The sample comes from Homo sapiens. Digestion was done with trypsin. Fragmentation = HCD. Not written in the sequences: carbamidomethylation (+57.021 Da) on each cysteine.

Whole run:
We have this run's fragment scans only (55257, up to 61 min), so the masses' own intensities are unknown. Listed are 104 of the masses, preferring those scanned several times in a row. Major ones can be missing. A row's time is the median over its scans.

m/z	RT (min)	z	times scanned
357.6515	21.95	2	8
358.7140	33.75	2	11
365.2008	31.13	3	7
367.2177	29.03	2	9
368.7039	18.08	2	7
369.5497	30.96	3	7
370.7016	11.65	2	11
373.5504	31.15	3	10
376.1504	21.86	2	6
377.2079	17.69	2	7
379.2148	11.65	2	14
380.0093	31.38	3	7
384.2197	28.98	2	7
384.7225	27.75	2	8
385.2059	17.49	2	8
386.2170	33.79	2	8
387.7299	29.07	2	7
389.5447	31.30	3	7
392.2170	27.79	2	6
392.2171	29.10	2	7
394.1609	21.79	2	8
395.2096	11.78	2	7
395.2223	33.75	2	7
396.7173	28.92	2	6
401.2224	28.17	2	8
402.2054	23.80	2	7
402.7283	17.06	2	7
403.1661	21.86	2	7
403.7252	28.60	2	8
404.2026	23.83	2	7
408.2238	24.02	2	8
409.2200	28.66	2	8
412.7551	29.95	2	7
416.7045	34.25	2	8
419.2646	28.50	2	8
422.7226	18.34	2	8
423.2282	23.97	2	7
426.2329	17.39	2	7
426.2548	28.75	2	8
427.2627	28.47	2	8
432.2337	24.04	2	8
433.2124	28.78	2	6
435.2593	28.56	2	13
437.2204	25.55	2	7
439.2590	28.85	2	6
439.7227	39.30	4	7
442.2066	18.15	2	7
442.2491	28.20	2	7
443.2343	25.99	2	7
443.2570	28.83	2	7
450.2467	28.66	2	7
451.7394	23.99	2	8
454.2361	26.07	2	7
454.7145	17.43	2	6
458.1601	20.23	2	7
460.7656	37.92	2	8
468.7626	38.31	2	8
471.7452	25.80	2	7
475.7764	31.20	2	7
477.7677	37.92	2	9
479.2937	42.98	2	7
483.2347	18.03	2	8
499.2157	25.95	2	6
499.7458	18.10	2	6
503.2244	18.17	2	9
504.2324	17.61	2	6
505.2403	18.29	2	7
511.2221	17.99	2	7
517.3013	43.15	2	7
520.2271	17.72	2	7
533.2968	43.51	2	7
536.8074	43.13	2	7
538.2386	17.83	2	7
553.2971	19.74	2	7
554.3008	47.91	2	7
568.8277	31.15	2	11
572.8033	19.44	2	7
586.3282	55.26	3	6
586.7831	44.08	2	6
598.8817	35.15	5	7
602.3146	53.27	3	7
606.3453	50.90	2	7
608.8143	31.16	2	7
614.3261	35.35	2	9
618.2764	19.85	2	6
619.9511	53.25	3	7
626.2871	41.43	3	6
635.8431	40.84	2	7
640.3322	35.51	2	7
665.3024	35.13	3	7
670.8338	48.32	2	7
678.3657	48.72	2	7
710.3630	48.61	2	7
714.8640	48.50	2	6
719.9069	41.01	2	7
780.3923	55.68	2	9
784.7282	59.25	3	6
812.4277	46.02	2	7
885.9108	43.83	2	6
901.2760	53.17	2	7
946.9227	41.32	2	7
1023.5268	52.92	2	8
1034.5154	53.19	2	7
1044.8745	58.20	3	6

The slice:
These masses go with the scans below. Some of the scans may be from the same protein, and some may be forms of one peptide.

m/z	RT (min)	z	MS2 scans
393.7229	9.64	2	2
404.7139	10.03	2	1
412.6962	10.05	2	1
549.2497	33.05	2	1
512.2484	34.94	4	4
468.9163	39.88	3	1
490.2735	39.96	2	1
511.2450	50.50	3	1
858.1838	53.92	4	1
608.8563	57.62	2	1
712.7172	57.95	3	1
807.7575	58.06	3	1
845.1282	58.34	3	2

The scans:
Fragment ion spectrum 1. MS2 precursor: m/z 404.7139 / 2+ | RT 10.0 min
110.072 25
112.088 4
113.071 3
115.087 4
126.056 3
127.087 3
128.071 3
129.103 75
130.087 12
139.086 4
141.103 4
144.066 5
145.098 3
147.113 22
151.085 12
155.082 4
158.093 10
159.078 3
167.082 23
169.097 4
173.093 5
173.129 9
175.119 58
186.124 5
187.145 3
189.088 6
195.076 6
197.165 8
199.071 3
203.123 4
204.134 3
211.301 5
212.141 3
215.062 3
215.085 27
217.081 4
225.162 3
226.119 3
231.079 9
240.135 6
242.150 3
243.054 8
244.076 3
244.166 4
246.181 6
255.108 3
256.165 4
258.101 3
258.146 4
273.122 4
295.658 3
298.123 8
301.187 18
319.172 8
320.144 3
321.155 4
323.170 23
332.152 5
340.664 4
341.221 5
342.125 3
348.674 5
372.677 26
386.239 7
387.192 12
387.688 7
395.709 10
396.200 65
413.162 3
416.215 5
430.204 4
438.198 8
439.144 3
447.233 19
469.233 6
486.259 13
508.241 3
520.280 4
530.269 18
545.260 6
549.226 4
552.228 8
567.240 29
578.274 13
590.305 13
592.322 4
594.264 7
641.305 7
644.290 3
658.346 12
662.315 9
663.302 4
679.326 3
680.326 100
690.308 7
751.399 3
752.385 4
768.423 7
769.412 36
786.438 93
Top candidate: KLEDGPK + a sodium ion in place of a proton (+21.982 Da) (site open) [good, 90%]
From: Elongation factor 1-alpha 1 (EEF1A1, P68104) (or a close relative)
Ions assigned:
| m/z | ion |
|---|---|
| 129.103 | y1-H2O |
| 130.087 | y1-NH3 |
| 147.113 | y1 |
| 225.162 | b2-NH3 |
| 244.166 | y2 |
| 301.187 | y3 |
| 332.152 | y6-NH3++ |
| 340.664 | y6++ |
| 395.709 | parent-H2O++ |
| 396.200 | parent-NH3++ |
| 438.198 | y4 |
| 508.241 | b4 |
| 549.226 | y5-H2O |
| 567.240 | y5 |
| 662.315 | b6 |
| 663.302 | y6-NH3 |
| 680.326 | y6 |

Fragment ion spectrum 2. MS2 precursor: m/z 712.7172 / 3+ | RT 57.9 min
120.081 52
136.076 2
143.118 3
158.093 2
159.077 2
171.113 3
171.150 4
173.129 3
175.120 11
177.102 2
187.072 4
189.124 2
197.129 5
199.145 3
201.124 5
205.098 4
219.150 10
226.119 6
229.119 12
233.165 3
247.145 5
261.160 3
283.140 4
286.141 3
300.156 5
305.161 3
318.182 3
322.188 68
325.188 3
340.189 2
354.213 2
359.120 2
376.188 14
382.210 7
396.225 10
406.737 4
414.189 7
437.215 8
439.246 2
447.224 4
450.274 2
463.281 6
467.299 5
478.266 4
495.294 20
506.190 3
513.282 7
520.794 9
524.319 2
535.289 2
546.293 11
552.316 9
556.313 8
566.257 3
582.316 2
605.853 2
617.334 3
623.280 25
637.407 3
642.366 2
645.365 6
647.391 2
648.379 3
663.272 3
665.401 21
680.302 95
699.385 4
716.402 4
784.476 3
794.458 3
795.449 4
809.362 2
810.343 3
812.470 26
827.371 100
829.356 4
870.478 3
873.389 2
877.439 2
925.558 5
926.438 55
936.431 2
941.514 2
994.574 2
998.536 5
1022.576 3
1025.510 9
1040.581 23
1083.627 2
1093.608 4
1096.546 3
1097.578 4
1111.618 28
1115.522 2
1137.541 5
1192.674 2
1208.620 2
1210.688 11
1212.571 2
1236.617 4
Top candidate: no confident match

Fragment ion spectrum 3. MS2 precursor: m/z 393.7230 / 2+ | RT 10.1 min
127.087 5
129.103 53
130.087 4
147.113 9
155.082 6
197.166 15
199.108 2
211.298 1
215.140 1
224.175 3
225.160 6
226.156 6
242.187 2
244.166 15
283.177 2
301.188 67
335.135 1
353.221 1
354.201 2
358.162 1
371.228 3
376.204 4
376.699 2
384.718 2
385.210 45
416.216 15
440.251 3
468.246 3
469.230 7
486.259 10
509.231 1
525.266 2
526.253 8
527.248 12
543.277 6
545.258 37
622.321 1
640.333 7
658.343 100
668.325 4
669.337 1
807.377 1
Relative to scan 1, this peptide measures about 21.98 Da lighter. The peaks in common include that scan's y1, y2 and y3. Shifted by that mass: scan 1's b4 to 486.259, b6 to 640.333, y4 to 416.216, y5 to 545.258, y6 to 658.343.
Top candidate: KLEDGPK [firm, 99%]
From: Elongation factor 1-alpha 1 (EEF1A1, P68104) (or a close relative)
Ions assigned:
| m/z | ion |
|---|---|
| 127.087 | int. GP-CO |
| 129.103 | y1-H2O |
| 130.087 | y1-NH3 |
| 147.113 | y1 |
| 155.082 | int. GP |
| 224.175 | b2-H2O |
| 225.160 | b2-NH3 |
| 226.156 | y2-H2O |
| 242.187 | b2 |
| 244.166 | y2 |
| 283.177 | y3-H2O |
| 301.188 | y3 |
| 353.221 | b3-H2O |
| 354.201 | b3-NH3 |
| 358.162 | int. LED |
| 371.228 | b3 |
| 384.718 | parent-H2O++ |
| 385.210 | parent-NH3++ |
| 416.216 | y4 |
| 468.246 | b4-H2O |
| 469.230 | b4-NH3 |
| 486.259 | b4 |
| 525.266 | b5-H2O |
| 526.253 | b5-NH3 |
| 527.248 | y5-H2O |
| 543.277 | b5 |
| 545.258 | y5 |
| 622.321 | b6-H2O |
| 640.333 | b6 |
| 658.343 | y6 |

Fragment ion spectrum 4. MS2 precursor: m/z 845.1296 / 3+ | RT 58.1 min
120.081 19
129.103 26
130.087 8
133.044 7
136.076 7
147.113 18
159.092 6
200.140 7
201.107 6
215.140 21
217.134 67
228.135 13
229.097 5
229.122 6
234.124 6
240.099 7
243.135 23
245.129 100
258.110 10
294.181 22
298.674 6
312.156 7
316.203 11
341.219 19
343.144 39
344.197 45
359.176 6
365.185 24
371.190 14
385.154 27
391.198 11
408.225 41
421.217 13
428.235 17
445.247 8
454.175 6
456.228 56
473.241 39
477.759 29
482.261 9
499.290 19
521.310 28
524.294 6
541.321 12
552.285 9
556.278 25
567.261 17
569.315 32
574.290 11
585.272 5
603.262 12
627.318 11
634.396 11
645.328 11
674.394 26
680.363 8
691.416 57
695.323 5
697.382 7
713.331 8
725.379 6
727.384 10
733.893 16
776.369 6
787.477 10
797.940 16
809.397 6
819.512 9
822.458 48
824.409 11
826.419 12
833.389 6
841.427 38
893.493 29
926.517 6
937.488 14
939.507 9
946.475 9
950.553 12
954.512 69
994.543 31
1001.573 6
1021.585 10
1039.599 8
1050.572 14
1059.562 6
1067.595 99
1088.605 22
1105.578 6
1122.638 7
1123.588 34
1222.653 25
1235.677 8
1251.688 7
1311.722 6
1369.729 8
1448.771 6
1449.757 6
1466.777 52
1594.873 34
Top candidate: KLEQPMNLIPFVETAMGLLNFK [firm, 99%]
From: Citramalyl-CoA lyase, mitochondrial (CLYBL, Q8N0X4)
Ions assigned:
| m/z | ion |
|---|---|
| 120.081 | imm. F |
| 129.103 | y1-H2O |
| 130.087 | y1-NH3 |
| 147.113 | y1 |
| 200.140 | int. NL-CO |
| 215.140 | int. LE-CO |
| 217.134 | int. PF-CO |
| 228.135 | int. NL |
| 240.099 | int. EQ-H2O |
| 243.135 | int. LE |
| 245.129 | int. PF |
| 258.110 | int. EQ |
| 294.181 | y2 |
| 298.674 | b5++ |
| 341.219 | int. NLI |
| 343.144 | int. PMN |
| 344.197 | int. PFV |
| 359.176 | int. MNL |
| 391.198 | y3-NH3 |
| 408.225 | y3 |
| 421.217 | b7++ |
| 456.228 | int. PMNL |
| 473.241 | int. PFVE |
| 477.759 | b8++ |
| 482.261 | b4-NH3 |
| 499.290 | b4 |
| 521.310 | y4 |
| 569.315 | int. PMNLI |
| 574.290 | int. PFVET |
| 634.396 | y5 |
| 645.328 | int. PFVETA |
| 674.394 | y6-NH3 |
| 691.416 | y6 |
| 697.382 | b12-NH3++ |
| 725.379 | y13-NH3++ |
| 727.384 | b6 |
| 733.893 | y13++ |
| 822.458 | y7 |
| 841.427 | b7 |
| 893.493 | y8 |
| 926.517 | a8 |
| 937.488 | b8-NH3 |
| 954.512 | b8 |
| 994.543 | y9 |
| 1039.599 | a9 |
| 1050.572 | b9-NH3 |
| 1067.595 | b9 |
| 1105.578 | y10-H2O |
| 1123.588 | y10 |
| 1222.653 | y11 |
| 1311.722 | b11 |
| 1369.729 | y12 |
| 1448.771 | y13-H2O |
| 1449.757 | y13-NH3 |
| 1466.777 | y13 |

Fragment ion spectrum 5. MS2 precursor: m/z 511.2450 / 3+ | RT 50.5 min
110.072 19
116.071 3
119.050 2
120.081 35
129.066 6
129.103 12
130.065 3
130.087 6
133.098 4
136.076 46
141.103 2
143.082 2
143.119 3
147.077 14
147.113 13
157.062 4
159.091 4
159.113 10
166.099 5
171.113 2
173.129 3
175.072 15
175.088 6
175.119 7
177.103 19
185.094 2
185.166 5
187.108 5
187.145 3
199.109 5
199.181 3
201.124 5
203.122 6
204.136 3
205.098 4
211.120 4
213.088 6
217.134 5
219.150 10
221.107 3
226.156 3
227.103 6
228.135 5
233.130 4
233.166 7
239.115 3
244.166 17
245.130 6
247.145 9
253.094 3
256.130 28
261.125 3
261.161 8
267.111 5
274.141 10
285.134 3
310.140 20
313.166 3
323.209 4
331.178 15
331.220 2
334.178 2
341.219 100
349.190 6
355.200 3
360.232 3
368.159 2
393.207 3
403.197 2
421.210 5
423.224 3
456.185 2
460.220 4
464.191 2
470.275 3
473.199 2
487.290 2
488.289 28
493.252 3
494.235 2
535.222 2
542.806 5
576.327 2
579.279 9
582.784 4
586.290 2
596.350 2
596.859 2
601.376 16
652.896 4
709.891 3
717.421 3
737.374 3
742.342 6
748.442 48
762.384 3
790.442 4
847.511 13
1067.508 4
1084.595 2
Top candidate: GFYPPDIYTEW(ox)K [fair, 75%]
Ions assigned:
| m/z | ion |
|---|---|
| 120.081 | imm. F |
| 129.103 | y1-H2O |
| 130.087 | y1-NH3 |
| 136.076 | imm. Y |
| 147.113 | y1 |
| 159.091 | imm. W |
| 177.103 | a2 |
| 205.098 | b2 |
| 310.140 | int. PPD |
| 331.178 | y2-H2O |
| 349.190 | y2 |
| 368.159 | b3 |
| 423.224 | int. PPDI |
| 460.220 | y3-H2O |
| 579.279 | y4 |
| 582.784 | y9++ |
| 586.290 | int. PPDIY |
| 742.342 | y5 |
| 1067.508 | y8 |

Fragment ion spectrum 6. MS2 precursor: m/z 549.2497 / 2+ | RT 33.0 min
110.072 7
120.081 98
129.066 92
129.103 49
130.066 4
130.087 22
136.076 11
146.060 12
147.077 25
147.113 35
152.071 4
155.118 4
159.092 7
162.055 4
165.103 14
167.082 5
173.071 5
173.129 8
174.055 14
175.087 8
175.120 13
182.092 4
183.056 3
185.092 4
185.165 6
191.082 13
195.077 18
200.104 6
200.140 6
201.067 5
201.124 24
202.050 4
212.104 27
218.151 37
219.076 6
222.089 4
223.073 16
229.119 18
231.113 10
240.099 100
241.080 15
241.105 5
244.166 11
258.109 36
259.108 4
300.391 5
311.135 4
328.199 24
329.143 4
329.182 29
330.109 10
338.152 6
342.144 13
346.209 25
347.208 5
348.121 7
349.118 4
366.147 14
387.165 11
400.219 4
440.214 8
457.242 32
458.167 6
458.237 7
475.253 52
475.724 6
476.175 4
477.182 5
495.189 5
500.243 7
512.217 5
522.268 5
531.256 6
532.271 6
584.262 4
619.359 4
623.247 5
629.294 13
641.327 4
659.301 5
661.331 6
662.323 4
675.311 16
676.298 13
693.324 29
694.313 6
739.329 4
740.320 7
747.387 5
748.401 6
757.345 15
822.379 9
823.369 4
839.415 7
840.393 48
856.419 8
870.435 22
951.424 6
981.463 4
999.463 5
Top candidate: EQFW(diox)EQAK [good, 90%]
From: Drebrin (DBN1, Q16643)
Ions assigned:
| m/z | ion |
|---|---|
| 120.081 | imm. F |
| 129.103 | y1-H2O |
| 130.087 | y1-NH3 |
| 147.113 | y1 |
| 159.092 | imm. W |
| 200.104 | int. QA |
| 200.140 | y2-H2O |
| 201.124 | y2-NH3 |
| 218.151 | y2 |
| 240.099 | b2-H2O |
| 241.080 | b2-NH3 |
| 258.109 | b2 |
| 328.199 | y3-H2O |
| 329.182 | y3-NH3 |
| 330.109 | int. W(diox)E-H2O |
| 338.152 | int. FW(diox)-CO |
| 346.209 | y3 |
| 348.121 | int. W(diox)E |
| 366.147 | int. FW(diox) |
| 387.165 | b3-H2O |
| 457.242 | y4-H2O |
| 475.253 | y4 |
| 475.724 | y7-H2O++ |
| 477.182 | int. FW(diox)E-H2O |
| 495.189 | int. FW(diox)E |
| 623.247 | b4 |
| 675.311 | y5-H2O |
| 676.298 | y5-NH3 |
| 693.324 | y5 |
| 822.379 | y6-H2O |
| 823.369 | y6-NH3 |
| 840.393 | y6 |
| 951.424 | y7-NH3 |

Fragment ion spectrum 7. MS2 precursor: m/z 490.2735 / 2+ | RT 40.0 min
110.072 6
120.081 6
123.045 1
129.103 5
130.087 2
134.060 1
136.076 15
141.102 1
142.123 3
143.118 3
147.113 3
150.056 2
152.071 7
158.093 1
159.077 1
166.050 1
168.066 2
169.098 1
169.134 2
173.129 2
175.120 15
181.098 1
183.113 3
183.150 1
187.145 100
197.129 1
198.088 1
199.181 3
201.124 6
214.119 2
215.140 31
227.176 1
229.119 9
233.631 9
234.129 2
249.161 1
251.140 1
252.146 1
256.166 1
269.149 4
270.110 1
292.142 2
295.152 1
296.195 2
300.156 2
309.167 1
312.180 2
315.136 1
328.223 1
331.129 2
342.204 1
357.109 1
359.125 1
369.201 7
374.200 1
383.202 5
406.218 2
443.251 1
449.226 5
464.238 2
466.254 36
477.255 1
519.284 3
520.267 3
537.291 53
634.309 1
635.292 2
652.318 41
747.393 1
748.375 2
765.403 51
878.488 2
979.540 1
Top candidate: TIIDAPGHR [firm, 99%]
From: Elongation factor 1-alpha 1 (EEF1A1, P68104) (or a close relative)
Ions assigned:
| m/z | ion |
|---|---|
| 110.072 | imm. H |
| 141.102 | int. AP-CO |
| 158.093 | y1-NH3 |
| 169.098 | int. AP |
| 175.120 | y1 |
| 187.145 | a2 |
| 197.129 | b2-H2O |
| 199.181 | int. II-CO |
| 201.124 | int. ID-CO |
| 215.140 | b2 |
| 227.176 | int. II |
| 229.119 | int. ID |
| 233.631 | y4++ |
| 269.149 | y5++ |
| 292.142 | int. PGH |
| 295.152 | y2-NH3 |
| 300.156 | int. IDA |
| 312.180 | y2 |
| 328.223 | b3 |
| 342.204 | int. IID |
| 369.201 | y3 |
| 374.200 | y7-H2O++ |
| 383.202 | y7++ |
| 443.251 | b4 |
| 449.226 | y4-NH3 |
| 466.254 | y4 |
| 520.267 | y5-NH3 |
| 537.291 | y5 |
| 634.309 | y6-H2O |
| 635.292 | y6-NH3 |
| 652.318 | y6 |
| 747.393 | y7-H2O |
| 748.375 | y7-NH3 |
| 765.403 | y7 |
| 878.488 | y8 |
| 979.540 | parent |

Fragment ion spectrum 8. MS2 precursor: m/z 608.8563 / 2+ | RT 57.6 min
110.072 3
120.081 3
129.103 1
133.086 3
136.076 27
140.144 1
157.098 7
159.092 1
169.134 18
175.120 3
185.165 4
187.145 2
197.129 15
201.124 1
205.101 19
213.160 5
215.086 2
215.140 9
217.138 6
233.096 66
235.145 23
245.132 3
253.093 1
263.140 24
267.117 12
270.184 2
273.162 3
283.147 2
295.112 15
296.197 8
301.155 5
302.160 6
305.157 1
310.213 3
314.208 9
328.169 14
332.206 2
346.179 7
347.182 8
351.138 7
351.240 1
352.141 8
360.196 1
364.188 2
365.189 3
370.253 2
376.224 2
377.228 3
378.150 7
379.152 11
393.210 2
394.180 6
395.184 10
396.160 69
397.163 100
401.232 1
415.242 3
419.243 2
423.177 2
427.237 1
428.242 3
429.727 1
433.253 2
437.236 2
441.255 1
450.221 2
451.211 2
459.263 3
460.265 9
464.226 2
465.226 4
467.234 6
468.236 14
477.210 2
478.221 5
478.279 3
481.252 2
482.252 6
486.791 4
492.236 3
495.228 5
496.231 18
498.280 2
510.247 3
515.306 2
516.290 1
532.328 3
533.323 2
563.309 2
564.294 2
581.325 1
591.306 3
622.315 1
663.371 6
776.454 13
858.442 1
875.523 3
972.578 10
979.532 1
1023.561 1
Top candidate: LMPVIMIIMR [good, 90%]
From: Glutamine--fructose-6-phosphate aminotransferase [isomerizing] 1 (GFPT1, Q06210)
Ions assigned:
| m/z | ion |
|---|---|
| 175.120 | y1 |
| 217.138 | a2 |
| 245.132 | b2 |
| 401.232 | y3-H2O |
| 419.243 | y3 |
| 441.255 | b4 |
| 478.279 | y8-NH3++ |
| 486.791 | y8++ |
| 515.306 | y4-NH3 |
| 532.328 | y4 |
| 663.371 | y5 |
| 776.454 | y6 |
| 875.523 | y7 |
| 972.578 | y8 |

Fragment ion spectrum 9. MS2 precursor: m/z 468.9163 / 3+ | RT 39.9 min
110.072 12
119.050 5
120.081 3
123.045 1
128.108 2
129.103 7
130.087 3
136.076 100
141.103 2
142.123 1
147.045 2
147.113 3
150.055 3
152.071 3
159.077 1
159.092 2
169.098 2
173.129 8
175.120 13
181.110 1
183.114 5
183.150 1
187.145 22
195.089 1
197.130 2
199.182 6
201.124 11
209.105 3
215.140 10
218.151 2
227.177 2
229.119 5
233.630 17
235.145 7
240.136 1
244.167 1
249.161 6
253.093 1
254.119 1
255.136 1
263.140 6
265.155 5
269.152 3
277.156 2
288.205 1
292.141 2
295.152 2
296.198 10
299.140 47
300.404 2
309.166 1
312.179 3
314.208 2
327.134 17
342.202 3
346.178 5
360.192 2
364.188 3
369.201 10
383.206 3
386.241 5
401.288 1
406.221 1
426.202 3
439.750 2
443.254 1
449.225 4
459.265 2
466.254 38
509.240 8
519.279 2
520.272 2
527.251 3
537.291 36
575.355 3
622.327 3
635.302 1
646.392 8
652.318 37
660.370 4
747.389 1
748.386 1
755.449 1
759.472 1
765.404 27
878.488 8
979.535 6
Compared with scan 7, this peptide measures about 425.19 Da heavier. Recurring here: that scan's y4, y4++, y5, y5++, y6, y7, y7++ and y8.
Top candidate: YYVTIIDAPGHR [firm, 99%]
From: Elongation factor 1-alpha 1 (EEF1A1, P68104) (or a close relative)
Ions assigned:
| m/z | ion |
|---|---|
| 110.072 | imm. H |
| 136.076 | imm. Y |
| 141.103 | int. AP-CO |
| 169.098 | int. AP |
| 173.129 | int. VT-CO |
| 175.120 | y1 |
| 183.114 | int. VT-H2O |
| 187.145 | int. TI-CO |
| 195.089 | int. GH |
| 197.130 | int. TI-H2O |
| 199.182 | int. II-CO |
| 201.124 | int. VT |
| 215.140 | int. TI |
| 227.177 | int. II |
| 229.119 | int. ID |
| 233.630 | y4++ |
| 235.145 | int. YV-CO |
| 263.140 | int. YV |
| 269.152 | y5++ |
| 292.141 | int. PGH |
| 295.152 | y2-NH3 |
| 296.198 | int. VTI-H2O |
| 299.140 | a2 |
| 312.179 | y2 |
| 314.208 | int. VTI |
| 327.134 | b2 |
| 342.202 | int. IID |
| 346.178 | int. YVT-H2O |
| 364.188 | int. YVT |
| 369.201 | y3 |
| 383.206 | y7++ |
| 426.202 | b3 |
| 439.750 | y8++ |
| 443.254 | int. TIID |
| 449.225 | y4-NH3 |
| 466.254 | y4 |
| 509.240 | b4-H2O |
| 527.251 | b4 |
| 537.291 | y5 |
| 622.327 | b5-H2O |
| 652.318 | y6 |
| 747.389 | y7-H2O |
| 765.404 | y7 |
| 878.488 | y8 |
| 979.535 | y9 |

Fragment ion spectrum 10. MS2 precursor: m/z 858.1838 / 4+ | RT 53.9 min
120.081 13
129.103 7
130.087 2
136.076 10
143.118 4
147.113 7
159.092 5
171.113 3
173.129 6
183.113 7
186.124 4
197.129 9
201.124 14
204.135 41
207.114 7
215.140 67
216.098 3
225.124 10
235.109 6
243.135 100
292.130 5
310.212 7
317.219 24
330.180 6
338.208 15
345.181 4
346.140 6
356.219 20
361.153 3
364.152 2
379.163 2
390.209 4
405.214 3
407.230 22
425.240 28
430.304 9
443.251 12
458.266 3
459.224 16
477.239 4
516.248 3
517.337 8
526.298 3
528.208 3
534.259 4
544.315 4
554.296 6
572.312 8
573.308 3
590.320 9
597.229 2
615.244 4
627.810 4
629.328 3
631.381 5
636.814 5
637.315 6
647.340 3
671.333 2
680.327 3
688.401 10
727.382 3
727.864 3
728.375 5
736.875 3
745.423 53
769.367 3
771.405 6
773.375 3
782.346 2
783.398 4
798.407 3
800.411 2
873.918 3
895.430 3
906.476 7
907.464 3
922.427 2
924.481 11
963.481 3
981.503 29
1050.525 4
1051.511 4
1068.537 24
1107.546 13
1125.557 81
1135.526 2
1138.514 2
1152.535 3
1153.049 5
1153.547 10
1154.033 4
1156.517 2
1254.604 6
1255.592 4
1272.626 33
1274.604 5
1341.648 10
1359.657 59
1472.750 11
Top candidate: none found

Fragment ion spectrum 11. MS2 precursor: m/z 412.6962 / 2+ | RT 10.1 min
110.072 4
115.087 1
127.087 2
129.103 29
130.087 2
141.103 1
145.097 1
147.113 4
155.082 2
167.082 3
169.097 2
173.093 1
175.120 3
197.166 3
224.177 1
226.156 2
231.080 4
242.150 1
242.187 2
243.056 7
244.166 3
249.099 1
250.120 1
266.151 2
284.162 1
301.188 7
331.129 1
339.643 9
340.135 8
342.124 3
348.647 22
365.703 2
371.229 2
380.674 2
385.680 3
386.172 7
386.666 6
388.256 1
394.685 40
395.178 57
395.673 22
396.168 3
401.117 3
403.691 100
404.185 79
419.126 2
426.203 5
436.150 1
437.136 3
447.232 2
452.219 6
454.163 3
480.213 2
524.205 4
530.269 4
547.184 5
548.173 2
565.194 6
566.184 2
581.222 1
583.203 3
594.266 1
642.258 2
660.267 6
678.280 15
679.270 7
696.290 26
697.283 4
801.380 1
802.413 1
Relative to scan 3, the neutral mass is about 37.95 Da heavier. The peaks in common include scan 3's b2, b3, y1, y2 and y3. Moved by the same mass: scan 3's b4 to 524.205, b5 to 581.222, b6 to 678.280, y4 to 454.163, y5 to 583.203.
Top candidate: KLEDGPK plus a calcium ion in place of two protons (+37.947 Da), site not determined [good, 90%]
From: Elongation factor 1-alpha 1 (EEF1A1, P68104) (or a close relative)
Ions assigned:
| m/z | ion |
|---|---|
| 127.087 | int. GP-CO |
| 129.103 | y1-H2O |
| 130.087 | y1-NH3 |
| 147.113 | y1 |
| 155.082 | int. GP |
| 224.177 | b2-H2O |
| 226.156 | y2-H2O |
| 242.187 | b2 |
| 244.166 | y2 |
| 284.162 | y3-NH3 |
| 301.188 | y3 |
| 331.129 | b6-NH3++ |
| 339.643 | b6++ |
| 340.135 | y6-NH3++ |
| 348.647 | y6++ |
| 371.229 | b3 |
| 403.691 | parent-H2O++ |
| 404.185 | parent-NH3++ |
| 436.150 | y4-H2O |
| 437.136 | y4-NH3 |
| 454.163 | y4 |
| 524.205 | b4 |
| 565.194 | y5-H2O |
| 566.184 | y5-NH3 |
| 581.222 | b5 |
| 583.203 | y5 |
| 660.267 | b6-H2O |
| 678.280 | b6 |
| 696.290 | y6 |

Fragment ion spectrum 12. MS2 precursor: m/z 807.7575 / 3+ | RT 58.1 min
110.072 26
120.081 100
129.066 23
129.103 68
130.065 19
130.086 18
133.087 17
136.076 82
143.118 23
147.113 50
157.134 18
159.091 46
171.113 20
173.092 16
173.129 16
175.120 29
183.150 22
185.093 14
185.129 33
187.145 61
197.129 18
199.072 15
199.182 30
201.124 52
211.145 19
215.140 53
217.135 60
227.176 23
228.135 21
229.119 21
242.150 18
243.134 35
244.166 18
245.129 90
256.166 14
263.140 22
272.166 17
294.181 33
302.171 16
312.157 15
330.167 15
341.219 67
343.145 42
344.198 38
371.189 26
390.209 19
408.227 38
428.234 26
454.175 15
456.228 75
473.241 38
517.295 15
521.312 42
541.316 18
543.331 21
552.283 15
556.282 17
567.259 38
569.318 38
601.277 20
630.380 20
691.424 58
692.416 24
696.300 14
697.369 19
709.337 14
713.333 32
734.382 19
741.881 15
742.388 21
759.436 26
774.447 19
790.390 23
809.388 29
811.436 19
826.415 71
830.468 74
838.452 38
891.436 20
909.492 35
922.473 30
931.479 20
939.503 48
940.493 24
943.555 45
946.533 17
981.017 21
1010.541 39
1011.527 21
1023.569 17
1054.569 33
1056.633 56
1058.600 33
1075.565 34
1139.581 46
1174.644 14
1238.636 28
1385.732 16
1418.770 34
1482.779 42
Relative to scan 4, this peptide measures about 112.12 Da lighter. Recurring here: that scan's y1, y2, y3, y4 and y6.
Top candidate: LEQPMNLIPFVETAM(ox)GLLNFK [firm, 99%]
From: Citramalyl-CoA lyase, mitochondrial (CLYBL, Q8N0X4)
Ions assigned:
| m/z | ion |
|---|---|
| 120.081 | imm. F |
| 129.103 | y1-H2O |
| 130.086 | y1-NH3 |
| 147.113 | y1 |
| 215.140 | a2 |
| 243.134 | b2 |
| 294.181 | y2 |
| 312.157 | int. VET-H2O |
| 330.167 | int. VET |
| 341.219 | int. NLI |
| 343.145 | int. PMN |
| 344.198 | int. PFV |
| 371.189 | b3 |
| 408.227 | y3 |
| 456.228 | int. PMNL |
| 473.241 | int. PFVE |
| 521.312 | y4 |
| 569.318 | int. PMNLI |
| 691.424 | y6 |
| 696.300 | b6-NH3 |
| 713.333 | b6 |
| 741.881 | y13++ |
| 742.388 | y13++ M+1 |
| 809.388 | b7-NH3 |
| 826.415 | b7 |
| 838.452 | y7 |
| 909.492 | y8 |
| 922.473 | b8-NH3 |
| 939.503 | b8 |
| 1010.541 | y9 |
| 1139.581 | y10 |
| 1238.636 | y11 |
| 1385.732 | y12 |
| 1418.770 | y13-CH4SO |
| 1482.779 | y13 |

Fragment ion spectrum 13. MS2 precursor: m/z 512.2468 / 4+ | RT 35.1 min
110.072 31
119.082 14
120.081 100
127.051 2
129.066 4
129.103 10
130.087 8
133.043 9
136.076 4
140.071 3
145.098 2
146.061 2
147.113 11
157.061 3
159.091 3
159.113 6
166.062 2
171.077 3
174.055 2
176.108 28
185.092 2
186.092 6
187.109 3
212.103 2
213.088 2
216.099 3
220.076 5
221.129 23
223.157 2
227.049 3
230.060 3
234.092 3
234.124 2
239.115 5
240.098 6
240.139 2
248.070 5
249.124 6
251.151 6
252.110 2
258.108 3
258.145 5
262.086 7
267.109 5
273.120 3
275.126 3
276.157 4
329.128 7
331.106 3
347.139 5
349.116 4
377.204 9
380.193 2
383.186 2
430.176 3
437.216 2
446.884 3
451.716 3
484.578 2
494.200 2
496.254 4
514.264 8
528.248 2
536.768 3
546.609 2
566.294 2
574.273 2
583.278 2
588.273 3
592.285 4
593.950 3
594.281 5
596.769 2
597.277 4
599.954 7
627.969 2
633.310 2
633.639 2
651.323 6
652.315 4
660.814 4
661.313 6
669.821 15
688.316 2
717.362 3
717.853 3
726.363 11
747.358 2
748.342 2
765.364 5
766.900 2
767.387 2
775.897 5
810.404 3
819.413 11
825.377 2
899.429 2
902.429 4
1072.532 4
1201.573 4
Top candidate: FTCSVLHEGLHNHHTEK [firm, 99%]
Ions assigned:
| m/z | ion |
|---|---|
| 110.072 | imm. H |
| 120.081 | imm. F |
| 129.103 | y1-H2O |
| 130.087 | y1-NH3 |
| 133.043 | imm. C(cam) |
| 147.113 | y1 |
| 159.113 | int. SV-CO |
| 187.109 | int. SV |
| 220.076 | int. CS-CO |
| 221.129 | a2 |
| 223.157 | int. LH-CO |
| 230.060 | int. CS-H2O |
| 234.092 | int. TC-CO |
| 239.115 | int. HT |
| 248.070 | int. CS |
| 249.124 | b2 |
| 251.151 | int. LH |
| 252.110 | int. HN |
| 258.145 | y2-H2O |
| 262.086 | int. TC |
| 267.109 | int. HE |
| 275.126 | int. HH |
| 276.157 | y2 |
| 329.128 | int. CSV-H2O |
| 331.106 | int. TCS-H2O |
| 347.139 | int. CSV |
| 349.116 | int. TCS |
| 377.204 | y3 |
| 380.193 | int. LHE |
| 383.186 | y6++ |
| 437.216 | int. LHEG |
| 446.884 | y11+++ |
| 451.716 | y7++ |
| 484.578 | y12+++ |
| 496.254 | y4-H2O |
| 514.264 | y4 |
| 536.768 | y9++ |
| 546.609 | y14+++ |
| 592.285 | y10-H2O++ |
| 599.954 | y15+++ |
| 633.310 | y5-H2O |
| 633.639 | y16+++ |
| 651.323 | y5 |
| 660.814 | y11-H2O++ |
| 661.313 | y11-NH3++ |
| 669.821 | y11++ |
| 717.362 | y12-H2O++ |
| 717.853 | y12-NH3++ |
| 726.363 | y12++ |
| 747.358 | y6-H2O |
| 748.342 | y6-NH3 |
| 765.364 | y6 |
| 767.387 | y13-NH3++ |
| 775.897 | y13++ |
| 810.404 | y14-H2O++ |
| 819.413 | y14++ |
| 899.429 | y15++ |
| 902.429 | y7 |
| 1072.532 | y9 |
| 1201.573 | y10 |

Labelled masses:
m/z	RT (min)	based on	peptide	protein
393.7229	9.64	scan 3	KLEDGPK	EEF1A1 (or a close relative)
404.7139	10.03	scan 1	KLEDGPK with a sodium ion in place of a proton (+21.982 Da); the site is not settled	EEF1A1 (or a close relative)
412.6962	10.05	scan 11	KLEDGPK plus a calcium ion in place of two protons (+37.947 Da), site not determined	EEF1A1 (or a close relative)
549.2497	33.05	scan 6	EQFW(diox)EQAK	DBN1
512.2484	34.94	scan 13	FTCSVLHEGLHNHHTEK	-
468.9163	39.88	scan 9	YYVTIIDAPGHR	EEF1A1 (or a close relative)
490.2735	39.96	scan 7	TIIDAPGHR	EEF1A1 (or a close relative)
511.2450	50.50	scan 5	GFYPPDIYTEW(ox)K (uncertain)	-
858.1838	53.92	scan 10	no label	-
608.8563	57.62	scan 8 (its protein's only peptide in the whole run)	LMPVIMIIMR	GFPT1 (rests on one peptide)
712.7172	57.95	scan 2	no label	-
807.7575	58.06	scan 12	LEQPMNLIPFVETAM(ox)GLLNFK	CLYBL
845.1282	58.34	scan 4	KLEQPMNLIPFVETAMGLLNFK	CLYBL

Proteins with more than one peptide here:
- Scans 1, 3, 7, 9 and 11: 3 peptides of Elongation factor 1-alpha 1 (EEF1A1, P68104). These scans cover residues 85-96 and 386-392 of its 462 residues. Each could also come from a close relative.
- Scans 4 and 12: 2 peptides of Citramalyl-CoA lyase, mitochondrial (CLYBL, Q8N0X4). These scans cover residues 159-180 of its 340 residues.